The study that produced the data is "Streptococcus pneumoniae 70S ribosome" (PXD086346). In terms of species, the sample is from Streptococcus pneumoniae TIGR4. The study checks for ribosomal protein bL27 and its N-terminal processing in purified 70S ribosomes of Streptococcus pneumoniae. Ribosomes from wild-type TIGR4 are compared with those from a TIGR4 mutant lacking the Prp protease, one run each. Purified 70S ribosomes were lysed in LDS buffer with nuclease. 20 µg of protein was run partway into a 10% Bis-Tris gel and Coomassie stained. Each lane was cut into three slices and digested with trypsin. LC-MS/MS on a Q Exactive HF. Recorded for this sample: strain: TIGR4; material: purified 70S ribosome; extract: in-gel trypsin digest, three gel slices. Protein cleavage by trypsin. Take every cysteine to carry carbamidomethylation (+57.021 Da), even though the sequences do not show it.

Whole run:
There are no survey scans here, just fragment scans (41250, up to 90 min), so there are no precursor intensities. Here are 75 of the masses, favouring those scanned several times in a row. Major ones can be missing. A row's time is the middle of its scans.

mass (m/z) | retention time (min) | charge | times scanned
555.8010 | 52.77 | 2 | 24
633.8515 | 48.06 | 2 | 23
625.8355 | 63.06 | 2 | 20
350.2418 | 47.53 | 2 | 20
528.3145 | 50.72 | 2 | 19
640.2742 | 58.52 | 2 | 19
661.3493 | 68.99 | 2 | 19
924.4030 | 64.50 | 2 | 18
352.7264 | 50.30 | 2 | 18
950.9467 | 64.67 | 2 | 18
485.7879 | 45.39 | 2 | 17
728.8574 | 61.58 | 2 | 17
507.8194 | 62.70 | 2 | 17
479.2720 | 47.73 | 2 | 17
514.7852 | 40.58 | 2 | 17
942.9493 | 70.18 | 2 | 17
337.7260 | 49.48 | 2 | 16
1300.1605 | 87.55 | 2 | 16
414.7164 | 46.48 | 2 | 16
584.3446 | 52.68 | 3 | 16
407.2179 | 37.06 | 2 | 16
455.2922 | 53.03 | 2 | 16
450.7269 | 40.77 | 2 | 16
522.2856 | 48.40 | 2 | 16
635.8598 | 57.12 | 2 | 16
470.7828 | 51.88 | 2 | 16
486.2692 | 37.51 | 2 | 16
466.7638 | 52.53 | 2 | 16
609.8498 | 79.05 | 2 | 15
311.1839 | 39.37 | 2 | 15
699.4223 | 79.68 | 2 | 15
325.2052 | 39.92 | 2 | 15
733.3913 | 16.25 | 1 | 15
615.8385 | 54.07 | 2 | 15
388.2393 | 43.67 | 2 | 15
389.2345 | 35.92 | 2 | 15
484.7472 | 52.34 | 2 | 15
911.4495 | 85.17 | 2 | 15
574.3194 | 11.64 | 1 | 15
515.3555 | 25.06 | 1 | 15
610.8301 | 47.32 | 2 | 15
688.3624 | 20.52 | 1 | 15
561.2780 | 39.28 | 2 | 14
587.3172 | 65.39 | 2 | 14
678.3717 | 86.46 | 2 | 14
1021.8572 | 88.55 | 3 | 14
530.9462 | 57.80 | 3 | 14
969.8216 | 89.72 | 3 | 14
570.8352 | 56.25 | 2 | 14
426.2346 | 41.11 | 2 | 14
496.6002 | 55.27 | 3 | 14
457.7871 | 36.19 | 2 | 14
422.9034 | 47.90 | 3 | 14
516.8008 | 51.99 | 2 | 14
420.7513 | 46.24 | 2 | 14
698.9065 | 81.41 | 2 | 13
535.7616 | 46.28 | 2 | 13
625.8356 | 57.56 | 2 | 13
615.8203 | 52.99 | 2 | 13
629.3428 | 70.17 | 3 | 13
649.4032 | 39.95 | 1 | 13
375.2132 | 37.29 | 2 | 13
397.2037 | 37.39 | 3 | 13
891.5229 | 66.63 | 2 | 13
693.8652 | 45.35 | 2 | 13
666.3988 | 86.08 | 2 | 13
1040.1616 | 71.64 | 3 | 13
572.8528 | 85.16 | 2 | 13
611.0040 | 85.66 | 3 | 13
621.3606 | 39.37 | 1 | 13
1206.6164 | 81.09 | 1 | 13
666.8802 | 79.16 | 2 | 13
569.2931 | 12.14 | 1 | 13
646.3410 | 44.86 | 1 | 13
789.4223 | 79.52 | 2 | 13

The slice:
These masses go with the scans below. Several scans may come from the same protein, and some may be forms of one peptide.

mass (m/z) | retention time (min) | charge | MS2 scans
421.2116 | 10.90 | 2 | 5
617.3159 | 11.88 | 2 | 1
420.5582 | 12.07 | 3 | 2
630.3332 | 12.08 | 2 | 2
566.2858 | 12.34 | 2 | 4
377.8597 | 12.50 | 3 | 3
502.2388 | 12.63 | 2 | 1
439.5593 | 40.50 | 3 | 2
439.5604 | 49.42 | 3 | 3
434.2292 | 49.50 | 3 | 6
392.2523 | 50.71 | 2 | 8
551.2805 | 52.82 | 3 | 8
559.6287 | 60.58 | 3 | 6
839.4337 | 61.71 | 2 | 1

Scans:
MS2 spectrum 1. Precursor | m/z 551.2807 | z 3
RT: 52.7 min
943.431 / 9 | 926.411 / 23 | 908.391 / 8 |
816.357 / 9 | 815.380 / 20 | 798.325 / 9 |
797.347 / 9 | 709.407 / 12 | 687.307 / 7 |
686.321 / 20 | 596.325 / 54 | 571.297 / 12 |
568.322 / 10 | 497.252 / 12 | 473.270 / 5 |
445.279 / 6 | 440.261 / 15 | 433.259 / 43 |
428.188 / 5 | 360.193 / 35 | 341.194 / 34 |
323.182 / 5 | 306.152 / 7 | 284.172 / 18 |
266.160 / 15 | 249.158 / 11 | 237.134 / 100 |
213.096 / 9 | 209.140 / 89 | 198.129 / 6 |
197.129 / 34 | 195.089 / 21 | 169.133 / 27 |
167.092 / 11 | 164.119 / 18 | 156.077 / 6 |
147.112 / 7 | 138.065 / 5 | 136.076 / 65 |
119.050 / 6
Leading candidate: HVPVYIQEDMVGHK
Posterior probability: 0.99
From: Small ribosomal subunit protein uS19 (rpsS, P0A4B5)
Assignments:
| m/z | ion |
|---|---|
| 147.112 | y1 |
| 284.172 | y2 |
| 341.194 | y3 |
| 440.261 | y4 |
| 571.297 | y5 |
| 686.321 | y6 |
| 815.380 | y7 |
| 943.431 | y8 |
| 237.134 | b2 |
| 433.259 | b4 |
| 596.325 | b5 |
| 709.407 | b6 |
| 266.160 | y2-H2O |
| 323.182 | y3-H2O |
| 797.347 | y7-H2O |
| 926.411 | y8-NH3 |
| 209.140 | a2 |
| 568.322 | a5 |
| 167.092 | int(GH-CO) |
| 169.133 | int(VP-CO) |
| 195.089 | int(GH) |
| 197.129 | int(VP) |
| 360.193 | int(PVY) |
| 136.076 | Imm-Y |

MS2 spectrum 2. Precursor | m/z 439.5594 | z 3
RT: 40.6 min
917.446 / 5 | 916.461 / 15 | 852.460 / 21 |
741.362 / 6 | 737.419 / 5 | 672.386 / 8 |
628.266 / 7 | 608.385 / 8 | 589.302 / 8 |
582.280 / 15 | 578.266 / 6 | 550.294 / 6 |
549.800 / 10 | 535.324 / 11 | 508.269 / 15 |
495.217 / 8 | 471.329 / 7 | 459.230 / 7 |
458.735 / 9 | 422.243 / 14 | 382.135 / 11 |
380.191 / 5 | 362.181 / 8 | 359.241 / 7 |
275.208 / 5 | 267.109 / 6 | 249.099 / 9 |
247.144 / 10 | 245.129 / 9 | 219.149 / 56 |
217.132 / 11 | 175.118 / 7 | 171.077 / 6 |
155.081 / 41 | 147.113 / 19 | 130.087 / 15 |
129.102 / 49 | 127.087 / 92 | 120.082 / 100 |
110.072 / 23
Leading candidate: GPFVDEHLM(ox)KK
Posterior probability: 0.99
From: Small ribosomal subunit protein uS19 (rpsS, P0A4B5)
Assignments:
| m/z | ion |
|---|---|
| 147.113 | y1 |
| 275.208 | y2 |
| 422.243 | y3 |
| 535.324 | y4 |
| 672.386 | y5 |
| 916.461 | y7 |
| 458.735 | y7^2+ |
| 508.269 | y8^2+ |
| 155.081 | b2 |
| 129.102 | y1-H2O |
| 130.087 | y1-NH3 |
| 471.329 | y4-CH4SO |
| 608.385 | y5-CH4SO |
| 852.460 | y7-CH4SO |
| 127.087 | a2 |
| 217.132 | int(PF-CO) |
| 219.149 | int(FV-CO) |
| 245.129 | int(PF) |
| 247.144 | int(FV) |
| 249.099 | int(EH-H2O) |
| 267.109 | int(EH) |
| 362.181 | int(EHL-H2O) |
| 380.191 | int(EHL) |
| 382.135 | int(DEH) |
| 495.217 | int(DEHL) |
| 110.072 | Imm-H |
| 120.082 | Imm-F |

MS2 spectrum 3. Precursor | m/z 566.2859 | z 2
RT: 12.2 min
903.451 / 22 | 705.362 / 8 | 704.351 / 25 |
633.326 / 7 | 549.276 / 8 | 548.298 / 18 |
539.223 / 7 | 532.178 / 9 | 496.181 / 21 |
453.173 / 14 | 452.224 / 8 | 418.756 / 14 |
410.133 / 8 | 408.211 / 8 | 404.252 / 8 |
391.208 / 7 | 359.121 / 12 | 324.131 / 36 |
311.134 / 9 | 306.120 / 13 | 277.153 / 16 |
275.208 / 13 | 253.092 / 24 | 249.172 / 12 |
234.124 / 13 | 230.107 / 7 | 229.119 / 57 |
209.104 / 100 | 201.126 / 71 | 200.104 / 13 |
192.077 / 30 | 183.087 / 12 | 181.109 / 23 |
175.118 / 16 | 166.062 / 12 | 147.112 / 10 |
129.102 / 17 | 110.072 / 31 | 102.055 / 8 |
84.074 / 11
Leading candidate: VEAQANDEKK
Posterior probability: 0.99
From: Small ribosomal subunit protein uS19 (rpsS, P0A4B5)
Assignments:
| m/z | ion |
|---|---|
| 147.112 | y1 |
| 275.208 | y2 |
| 404.252 | y3 |
| 633.326 | y5 |
| 704.351 | y6 |
| 903.451 | y8 |
| 452.224 | y8^2+ |
| 229.119 | b2 |
| 129.102 | y1-H2O |
| 201.126 | a2 |
| 359.121 | int(NDE) |
| 102.055 | Imm-E |

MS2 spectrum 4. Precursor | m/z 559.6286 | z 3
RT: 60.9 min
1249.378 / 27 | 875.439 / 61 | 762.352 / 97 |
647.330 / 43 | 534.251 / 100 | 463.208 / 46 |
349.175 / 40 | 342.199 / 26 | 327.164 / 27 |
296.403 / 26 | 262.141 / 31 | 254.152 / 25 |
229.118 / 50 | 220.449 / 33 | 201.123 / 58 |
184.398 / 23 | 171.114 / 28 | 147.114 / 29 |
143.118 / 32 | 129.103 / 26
Leading candidate: VATATTASVLDIANSDK
Posterior probability: 0.99
From: Large ribosomal subunit protein uL4 (rplD, Q97SV4)
Assignments:
| m/z | ion |
|---|---|
| 147.114 | y1 |
| 262.141 | y2 |
| 349.175 | y3 |
| 463.208 | y4 |
| 534.251 | y5 |
| 647.330 | y6 |
| 762.352 | y7 |
| 875.439 | y8 |
| 171.114 | b2 |
| 129.103 | y1-H2O |
| 254.152 | b3-H2O |
| 143.118 | a2 |
| 201.123 | int(LD-CO) |
| 229.118 | int(LD) |
| 342.199 | int(LDI) |

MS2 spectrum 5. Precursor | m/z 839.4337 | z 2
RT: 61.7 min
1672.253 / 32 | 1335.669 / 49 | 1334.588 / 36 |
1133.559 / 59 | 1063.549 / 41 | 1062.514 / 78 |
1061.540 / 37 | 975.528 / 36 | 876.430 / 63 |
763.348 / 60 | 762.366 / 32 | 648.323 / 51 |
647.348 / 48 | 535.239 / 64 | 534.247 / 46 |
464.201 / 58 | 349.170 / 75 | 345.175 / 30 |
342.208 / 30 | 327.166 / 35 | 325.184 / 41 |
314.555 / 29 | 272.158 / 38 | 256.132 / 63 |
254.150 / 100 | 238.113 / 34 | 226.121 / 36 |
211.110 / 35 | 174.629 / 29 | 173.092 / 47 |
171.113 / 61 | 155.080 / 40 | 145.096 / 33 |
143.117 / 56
Compared with scan 4, the neutral mass is about 0.99 Da heavier. Shared peaks include that scan's b2 and y3. Moved by the same mass: scan 4's y4 to 464.201, y5 to 535.239, y6 to 648.323, y7 to 763.348, y8 to 876.430.
Leading candidate: VATATTASVLDIAN(deam)SDK
Posterior probability: 0.98
From: Large ribosomal subunit protein uL4 (rplD, Q97SV4)
Assignments:
| m/z | ion |
|---|---|
| 349.170 | y3 |
| 464.201 | y4 |
| 535.239 | y5 |
| 648.323 | y6 |
| 763.348 | y7 |
| 876.430 | y8 |
| 1062.514 | y10 |
| 1133.559 | y11 |
| 1335.669 | y13 |
| 171.113 | b2 |
| 272.158 | b3 |
| 254.150 | b3-H2O |
| 325.184 | b4-H2O |
| 143.117 | a2 |
| 145.096 | int(AT-CO) |
| 173.092 | int(AT) |
| 345.175 | int(ATAT) |

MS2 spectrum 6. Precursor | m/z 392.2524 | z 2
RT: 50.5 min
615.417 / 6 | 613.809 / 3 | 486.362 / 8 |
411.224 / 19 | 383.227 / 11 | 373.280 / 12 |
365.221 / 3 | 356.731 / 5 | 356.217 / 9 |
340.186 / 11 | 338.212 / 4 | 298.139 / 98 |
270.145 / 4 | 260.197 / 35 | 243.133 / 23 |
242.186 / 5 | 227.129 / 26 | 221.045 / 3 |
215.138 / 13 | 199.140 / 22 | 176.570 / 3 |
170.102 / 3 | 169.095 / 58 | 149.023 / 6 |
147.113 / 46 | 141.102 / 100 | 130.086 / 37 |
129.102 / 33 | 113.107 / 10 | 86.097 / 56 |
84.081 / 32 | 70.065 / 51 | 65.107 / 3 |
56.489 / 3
Leading candidate: not identified

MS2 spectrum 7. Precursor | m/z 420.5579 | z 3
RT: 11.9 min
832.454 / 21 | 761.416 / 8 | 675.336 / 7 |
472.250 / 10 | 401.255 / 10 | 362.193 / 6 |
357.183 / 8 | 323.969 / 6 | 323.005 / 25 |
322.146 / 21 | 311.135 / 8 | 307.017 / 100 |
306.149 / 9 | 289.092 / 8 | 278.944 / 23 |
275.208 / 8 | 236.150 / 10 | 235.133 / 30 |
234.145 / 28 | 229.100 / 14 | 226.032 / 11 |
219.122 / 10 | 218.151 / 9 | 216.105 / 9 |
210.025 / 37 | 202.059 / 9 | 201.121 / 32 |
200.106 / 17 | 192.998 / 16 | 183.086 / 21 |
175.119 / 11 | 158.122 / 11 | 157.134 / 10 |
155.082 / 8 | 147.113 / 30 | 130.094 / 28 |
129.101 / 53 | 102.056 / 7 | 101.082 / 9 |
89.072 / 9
Against scan 3, this peptide measures about 128.09 Da heavier. The peaks in common include scan 3's y1 and y2. Moved by the same mass: scan 3's y5 to 761.416 (y6 here), y6 to 832.454 (y7 here).
Leading candidate: VEAQANDEKKK
Posterior probability: 0.90
From: Small ribosomal subunit protein uS19 (rpsS, P0A4B5)
Assignments:
| m/z | ion |
|---|---|
| 147.113 | y1 |
| 275.208 | y2 |
| 761.416 | y6 |
| 832.454 | y7 |
| 129.101 | y1-H2O |
| 472.250 | y8-NH3^2+ |
| 201.121 | a2 |
| 102.056 | Imm-E |

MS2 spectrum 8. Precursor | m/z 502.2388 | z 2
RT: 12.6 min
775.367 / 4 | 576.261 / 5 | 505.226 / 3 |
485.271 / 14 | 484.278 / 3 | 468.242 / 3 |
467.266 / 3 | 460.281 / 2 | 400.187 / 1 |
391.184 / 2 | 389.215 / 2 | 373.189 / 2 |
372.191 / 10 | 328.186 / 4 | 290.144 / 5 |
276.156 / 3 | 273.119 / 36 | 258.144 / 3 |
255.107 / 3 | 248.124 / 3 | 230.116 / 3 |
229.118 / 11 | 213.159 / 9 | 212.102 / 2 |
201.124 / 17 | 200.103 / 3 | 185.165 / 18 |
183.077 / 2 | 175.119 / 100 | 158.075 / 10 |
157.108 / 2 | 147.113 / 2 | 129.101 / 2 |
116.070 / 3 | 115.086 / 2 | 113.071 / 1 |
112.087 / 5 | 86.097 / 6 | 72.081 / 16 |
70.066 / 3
Compared with scan 3, the neutral mass is about 128.09 Da lighter. Shared peaks include scan 3's b2 and y1. Shifted by that mass: that scan's y3 to 276.156 (y2 here), y5 to 505.226 (y4 here), y6 to 576.261 (y5 here), y8 to 775.367 (y7 here).
Leading candidate: VEAQANDEK
Posterior probability: 0.99
From: Small ribosomal subunit protein uS19 (rpsS, P0A4B5)
Assignments:
| m/z | ion |
|---|---|
| 147.113 | y1 |
| 276.156 | y2 |
| 391.184 | y3 |
| 505.226 | y4 |
| 576.261 | y5 |
| 775.367 | y7 |
| 229.118 | b2 |
| 129.101 | y1-H2O |
| 258.144 | y2-H2O |
| 201.124 | a2 |
| 72.081 | Imm-V |

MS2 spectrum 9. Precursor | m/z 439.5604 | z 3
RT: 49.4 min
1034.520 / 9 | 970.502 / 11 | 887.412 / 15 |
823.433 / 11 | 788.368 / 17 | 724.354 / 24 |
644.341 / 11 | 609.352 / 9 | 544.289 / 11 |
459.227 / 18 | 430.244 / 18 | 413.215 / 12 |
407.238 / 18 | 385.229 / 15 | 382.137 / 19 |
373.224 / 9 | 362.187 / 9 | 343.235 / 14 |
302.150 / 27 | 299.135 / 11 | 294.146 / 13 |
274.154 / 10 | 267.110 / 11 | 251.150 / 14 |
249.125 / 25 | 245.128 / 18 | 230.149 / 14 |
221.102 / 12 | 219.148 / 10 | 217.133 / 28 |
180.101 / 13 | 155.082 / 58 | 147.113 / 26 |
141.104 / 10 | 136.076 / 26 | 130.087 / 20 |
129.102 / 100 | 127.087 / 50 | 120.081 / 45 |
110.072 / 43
Leading candidate: KGPFVDEHLM(ox)K
Posterior probability: 0.99
From: Small ribosomal subunit protein uS19 (rpsS, P0A4B5)
Assignments:
| m/z | ion |
|---|---|
| 147.113 | y1 |
| 294.146 | y2 |
| 407.238 | y3 |
| 544.289 | y4 |
| 788.368 | y6 |
| 887.412 | y7 |
| 430.244 | b4 |
| 644.341 | b6 |
| 129.102 | y1-H2O |
| 130.087 | y1-NH3 |
| 230.149 | y2-CH4SO |
| 343.235 | y3-CH4SO |
| 823.433 | y7-CH4SO |
| 970.502 | y8-CH4SO |
| 413.215 | b4-NH3 |
| 302.150 | int(GPF) |
| 382.137 | int(DEH) |
| 459.227 | int(PFVD) |
| 110.072 | Imm-H |
| 120.081 | Imm-F |

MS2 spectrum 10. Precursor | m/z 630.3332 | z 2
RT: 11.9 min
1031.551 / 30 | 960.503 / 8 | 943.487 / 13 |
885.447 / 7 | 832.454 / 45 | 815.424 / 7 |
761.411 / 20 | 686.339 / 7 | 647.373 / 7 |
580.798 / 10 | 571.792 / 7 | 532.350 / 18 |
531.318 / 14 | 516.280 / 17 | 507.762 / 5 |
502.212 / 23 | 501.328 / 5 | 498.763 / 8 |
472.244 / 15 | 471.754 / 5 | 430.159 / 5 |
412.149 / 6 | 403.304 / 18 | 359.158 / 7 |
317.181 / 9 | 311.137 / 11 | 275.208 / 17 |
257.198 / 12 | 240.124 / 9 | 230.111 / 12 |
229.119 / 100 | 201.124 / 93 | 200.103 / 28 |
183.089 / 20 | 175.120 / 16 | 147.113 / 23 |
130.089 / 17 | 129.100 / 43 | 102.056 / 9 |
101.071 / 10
The same neutral mass as scan 7, at another charge and at about the same time. Shared peaks include scan 7's y1, y2, y6 and y7.
Leading candidate: VEAQANDEKKK
Posterior probability: 0.99
From: Small ribosomal subunit protein uS19 (rpsS, P0A4B5)
Assignments:
| m/z | ion |
|---|---|
| 147.113 | y1 |
| 275.208 | y2 |
| 403.304 | y3 |
| 532.350 | y4 |
| 647.373 | y5 |
| 761.411 | y6 |
| 832.454 | y7 |
| 960.503 | y8 |
| 1031.551 | y9 |
| 516.280 | y9^2+ |
| 580.798 | y10^2+ |
| 229.119 | b2 |
| 257.198 | y2-H2O |
| 815.424 | y7-NH3 |
| 943.487 | y8-NH3 |
| 471.754 | y8-H2O^2+ |
| 472.244 | y8-NH3^2+ |
| 507.762 | y9-NH3^2+ |
| 571.792 | y10-H2O^2+ |
| 201.124 | a2 |
| 200.103 | int(AQ) |
| 430.159 | int(ANDE) |
| 101.071 | Imm-Q |
| 102.056 | Imm-E |

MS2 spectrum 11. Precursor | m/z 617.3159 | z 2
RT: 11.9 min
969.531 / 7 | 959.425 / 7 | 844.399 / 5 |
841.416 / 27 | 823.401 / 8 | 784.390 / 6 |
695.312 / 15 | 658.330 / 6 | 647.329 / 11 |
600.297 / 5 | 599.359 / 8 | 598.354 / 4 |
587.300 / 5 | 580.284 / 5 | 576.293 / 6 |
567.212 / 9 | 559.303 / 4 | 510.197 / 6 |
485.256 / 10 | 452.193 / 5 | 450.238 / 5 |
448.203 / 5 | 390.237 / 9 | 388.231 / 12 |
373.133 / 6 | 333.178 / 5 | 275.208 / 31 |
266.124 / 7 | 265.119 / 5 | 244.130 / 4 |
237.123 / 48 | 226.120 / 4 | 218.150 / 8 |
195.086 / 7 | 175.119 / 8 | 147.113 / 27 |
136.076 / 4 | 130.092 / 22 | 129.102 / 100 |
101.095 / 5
Leading candidate: TYKGHAADDKK
Posterior probability: 0.99
From: Small ribosomal subunit protein uS19 (rpsS, P0A4B5)
Assignments:
| m/z | ion |
|---|---|
| 147.113 | y1 |
| 275.208 | y2 |
| 390.237 | y3 |
| 576.293 | y5 |
| 647.329 | y6 |
| 784.390 | y7 |
| 841.416 | y8 |
| 485.256 | y9^2+ |
| 265.119 | b2 |
| 450.238 | b4 |
| 587.300 | b5 |
| 658.330 | b6 |
| 844.399 | b8 |
| 959.425 | b9 |
| 129.102 | y1-H2O |
| 823.401 | y8-H2O |
| 237.123 | a2 |
| 195.086 | int(GH) |
| 244.130 | int(DK) |
| 266.124 | int(GHA) |
| 373.133 | int(AADD) |
| 136.076 | Imm-Y |

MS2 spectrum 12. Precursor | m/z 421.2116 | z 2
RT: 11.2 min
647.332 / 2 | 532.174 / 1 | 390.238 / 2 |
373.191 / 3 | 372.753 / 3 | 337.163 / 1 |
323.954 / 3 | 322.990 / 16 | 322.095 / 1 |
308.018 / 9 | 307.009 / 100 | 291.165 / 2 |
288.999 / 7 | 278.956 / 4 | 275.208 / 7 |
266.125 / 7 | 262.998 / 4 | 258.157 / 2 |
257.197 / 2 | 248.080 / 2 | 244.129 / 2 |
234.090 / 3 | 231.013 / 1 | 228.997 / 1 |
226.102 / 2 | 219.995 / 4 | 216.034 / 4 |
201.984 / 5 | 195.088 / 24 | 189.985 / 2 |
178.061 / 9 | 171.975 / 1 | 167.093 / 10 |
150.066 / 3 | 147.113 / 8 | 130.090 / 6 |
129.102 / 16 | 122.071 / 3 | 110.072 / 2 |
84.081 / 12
Relative to scan 11, this peptide measures about 392.21 Da lighter. Shared peaks include scan 11's y1, y2, y3 and y6. Shifted by that mass: scan 11's b5 to 195.088 (b2 here), b6 to 266.125 (b3 here).
Leading candidate: GHAADDKK
Posterior probability: 0.99
From: Small ribosomal subunit protein uS19 (rpsS, P0A4B5)
Assignments:
| m/z | ion |
|---|---|
| 147.113 | y1 |
| 275.208 | y2 |
| 390.238 | y3 |
| 647.332 | y6 |
| 195.088 | b2 |
| 266.125 | b3 |
| 337.163 | b4 |
| 129.102 | y1-H2O |
| 257.197 | y2-H2O |
| 244.129 | y4-H2O^2+ |
| 167.093 | a2 |
| 84.081 | Imm-K-NH3 |
| 110.072 | Imm-H |

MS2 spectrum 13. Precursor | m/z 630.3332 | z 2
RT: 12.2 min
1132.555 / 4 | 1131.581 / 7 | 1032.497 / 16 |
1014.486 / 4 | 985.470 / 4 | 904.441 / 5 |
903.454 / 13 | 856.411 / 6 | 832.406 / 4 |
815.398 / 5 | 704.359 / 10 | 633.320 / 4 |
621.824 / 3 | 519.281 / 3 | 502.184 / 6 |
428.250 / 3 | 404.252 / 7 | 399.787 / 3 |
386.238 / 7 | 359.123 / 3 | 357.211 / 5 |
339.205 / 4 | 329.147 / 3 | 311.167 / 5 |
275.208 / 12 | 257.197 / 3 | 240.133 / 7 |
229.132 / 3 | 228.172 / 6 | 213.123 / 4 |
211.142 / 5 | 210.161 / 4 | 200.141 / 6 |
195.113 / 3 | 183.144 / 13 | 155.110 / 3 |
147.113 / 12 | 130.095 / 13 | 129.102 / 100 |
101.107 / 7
Against scan 3, the neutral mass is about 128.09 Da heavier. Recurring here: that scan's y1, y2, y3, y5, y6 and y8. Moved by the same mass: that scan's b2 to 357.211 (b3 here).
Leading candidate: KVEAQANDEKK
Posterior probability: 0.99
From: Small ribosomal subunit protein uS19 (rpsS, P0A4B5)
Assignments:
| m/z | ion |
|---|---|
| 147.113 | y1 |
| 275.208 | y2 |
| 404.252 | y3 |
| 519.281 | y4 |
| 633.320 | y5 |
| 704.359 | y6 |
| 832.406 | y7 |
| 903.454 | y8 |
| 1032.497 | y9 |
| 1131.581 | y10 |
| 228.172 | b2 |
| 357.211 | b3 |
| 428.250 | b4 |
| 856.411 | b8 |
| 985.470 | b9 |
| 129.102 | y1-H2O |
| 257.197 | y2-H2O |
| 386.238 | y3-H2O |
| 815.398 | y7-NH3 |
| 1014.486 | y9-H2O |
| 210.161 | b2-H2O |
| 211.142 | b2-NH3 |
| 339.205 | b3-H2O |
| 101.107 | a1 |
| 621.824 | prec-NH3^2+ |
| 329.147 | int(EAQ) |
| 359.123 | int(NDE) |

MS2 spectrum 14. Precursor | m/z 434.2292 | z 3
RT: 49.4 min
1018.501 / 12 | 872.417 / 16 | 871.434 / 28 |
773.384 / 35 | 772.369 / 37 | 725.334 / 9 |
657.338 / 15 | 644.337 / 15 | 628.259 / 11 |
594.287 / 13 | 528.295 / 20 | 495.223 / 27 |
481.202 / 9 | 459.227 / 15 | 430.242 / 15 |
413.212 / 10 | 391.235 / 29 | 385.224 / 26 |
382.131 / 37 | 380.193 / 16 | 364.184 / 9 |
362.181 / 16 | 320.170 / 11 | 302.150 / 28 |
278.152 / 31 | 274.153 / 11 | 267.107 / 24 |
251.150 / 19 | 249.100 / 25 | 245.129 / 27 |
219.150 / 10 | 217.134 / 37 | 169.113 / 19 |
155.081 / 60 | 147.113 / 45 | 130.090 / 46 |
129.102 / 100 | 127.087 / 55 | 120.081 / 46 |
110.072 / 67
Against scan 9, the neutral mass is about 15.99 Da lighter. The peaks in common include scan 9's b4, b6 and y1. Moved by the same mass: scan 9's y2 to 278.152, y3 to 391.235, y4 to 528.295, y6 to 772.369, y7 to 871.434.
Leading candidate: KGPFVDEHLMK
Posterior probability: 0.99
From: Small ribosomal subunit protein uS19 (rpsS, P0A4B5)
Assignments:
| m/z | ion |
|---|---|
| 147.113 | y1 |
| 278.152 | y2 |
| 391.235 | y3 |
| 528.295 | y4 |
| 657.338 | y5 |
| 772.369 | y6 |
| 871.434 | y7 |
| 1018.501 | y8 |
| 430.242 | b4 |
| 644.337 | b6 |
| 773.384 | b7 |
| 129.102 | y1-H2O |
| 320.170 | y5-H2O^2+ |
| 413.212 | b4-NH3 |
| 302.150 | int(GPF) |
| 362.181 | int(EHL-H2O) |
| 380.193 | int(EHL) |
| 481.202 | int(VDEH) |
| 110.072 | Imm-H |
| 120.081 | Imm-F |

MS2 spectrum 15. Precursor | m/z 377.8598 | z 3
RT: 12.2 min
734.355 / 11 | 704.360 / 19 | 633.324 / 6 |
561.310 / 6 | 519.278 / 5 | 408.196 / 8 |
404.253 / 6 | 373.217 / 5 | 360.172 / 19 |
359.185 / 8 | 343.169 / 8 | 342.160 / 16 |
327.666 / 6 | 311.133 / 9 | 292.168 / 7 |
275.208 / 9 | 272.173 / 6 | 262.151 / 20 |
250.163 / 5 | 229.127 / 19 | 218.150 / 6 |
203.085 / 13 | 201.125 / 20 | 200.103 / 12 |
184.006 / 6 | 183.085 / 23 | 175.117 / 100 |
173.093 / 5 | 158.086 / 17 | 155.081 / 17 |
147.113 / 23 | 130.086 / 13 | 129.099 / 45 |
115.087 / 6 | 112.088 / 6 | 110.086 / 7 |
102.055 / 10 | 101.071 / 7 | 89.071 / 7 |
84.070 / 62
The same neutral mass as scan 3, in a different charge state and at about the same time. Shared peaks include that scan's y1, y2, y3, y5 and y6.
Leading candidate: VEAQANDEKK
Posterior probability: 0.99
From: Small ribosomal subunit protein uS19 (rpsS, P0A4B5)
Assignments:
| m/z | ion |
|---|---|
| 147.113 | y1 |
| 275.208 | y2 |
| 404.253 | y3 |
| 519.278 | y4 |
| 633.324 | y5 |
| 704.360 | y6 |
| 130.086 | y1-NH3 |
| 408.196 | y7-NH3^2+ |
| 201.125 | a2 |
| 101.071 | Imm-Q |
| 102.055 | Imm-E |

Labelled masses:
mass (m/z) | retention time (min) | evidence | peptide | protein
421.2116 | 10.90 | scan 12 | GHAADDKK | rpsS
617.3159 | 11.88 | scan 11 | TYKGHAADDKK | rpsS
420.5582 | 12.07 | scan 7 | VEAQANDEKKK | rpsS
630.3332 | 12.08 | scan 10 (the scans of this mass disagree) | VEAQANDEKKK | rpsS
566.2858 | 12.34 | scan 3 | VEAQANDEKK | rpsS
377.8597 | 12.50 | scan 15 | VEAQANDEKK | rpsS
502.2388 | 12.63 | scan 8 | VEAQANDEK | rpsS
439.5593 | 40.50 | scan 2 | GPFVDEHLM(ox)KK | rpsS
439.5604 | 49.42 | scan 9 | KGPFVDEHLM(ox)K | rpsS
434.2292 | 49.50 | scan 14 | KGPFVDEHLMK | rpsS
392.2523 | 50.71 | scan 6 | no label | -
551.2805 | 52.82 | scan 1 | HVPVYIQEDMVGHK | rpsS
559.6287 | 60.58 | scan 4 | VATATTASVLDIANSDK | rplD
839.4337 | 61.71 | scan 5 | VATATTASVLDIAN(deam)SDK | rplD

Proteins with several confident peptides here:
- Scans 1, 2, 3, 7, 8, 9, 10, 11, 12, 13, 14 and 15: 9 peptides of Small ribosomal subunit protein uS19 (rpsS, P0A4B5). These scans cover residues 7-29, 57-70 and 79-89 of its 93 residues.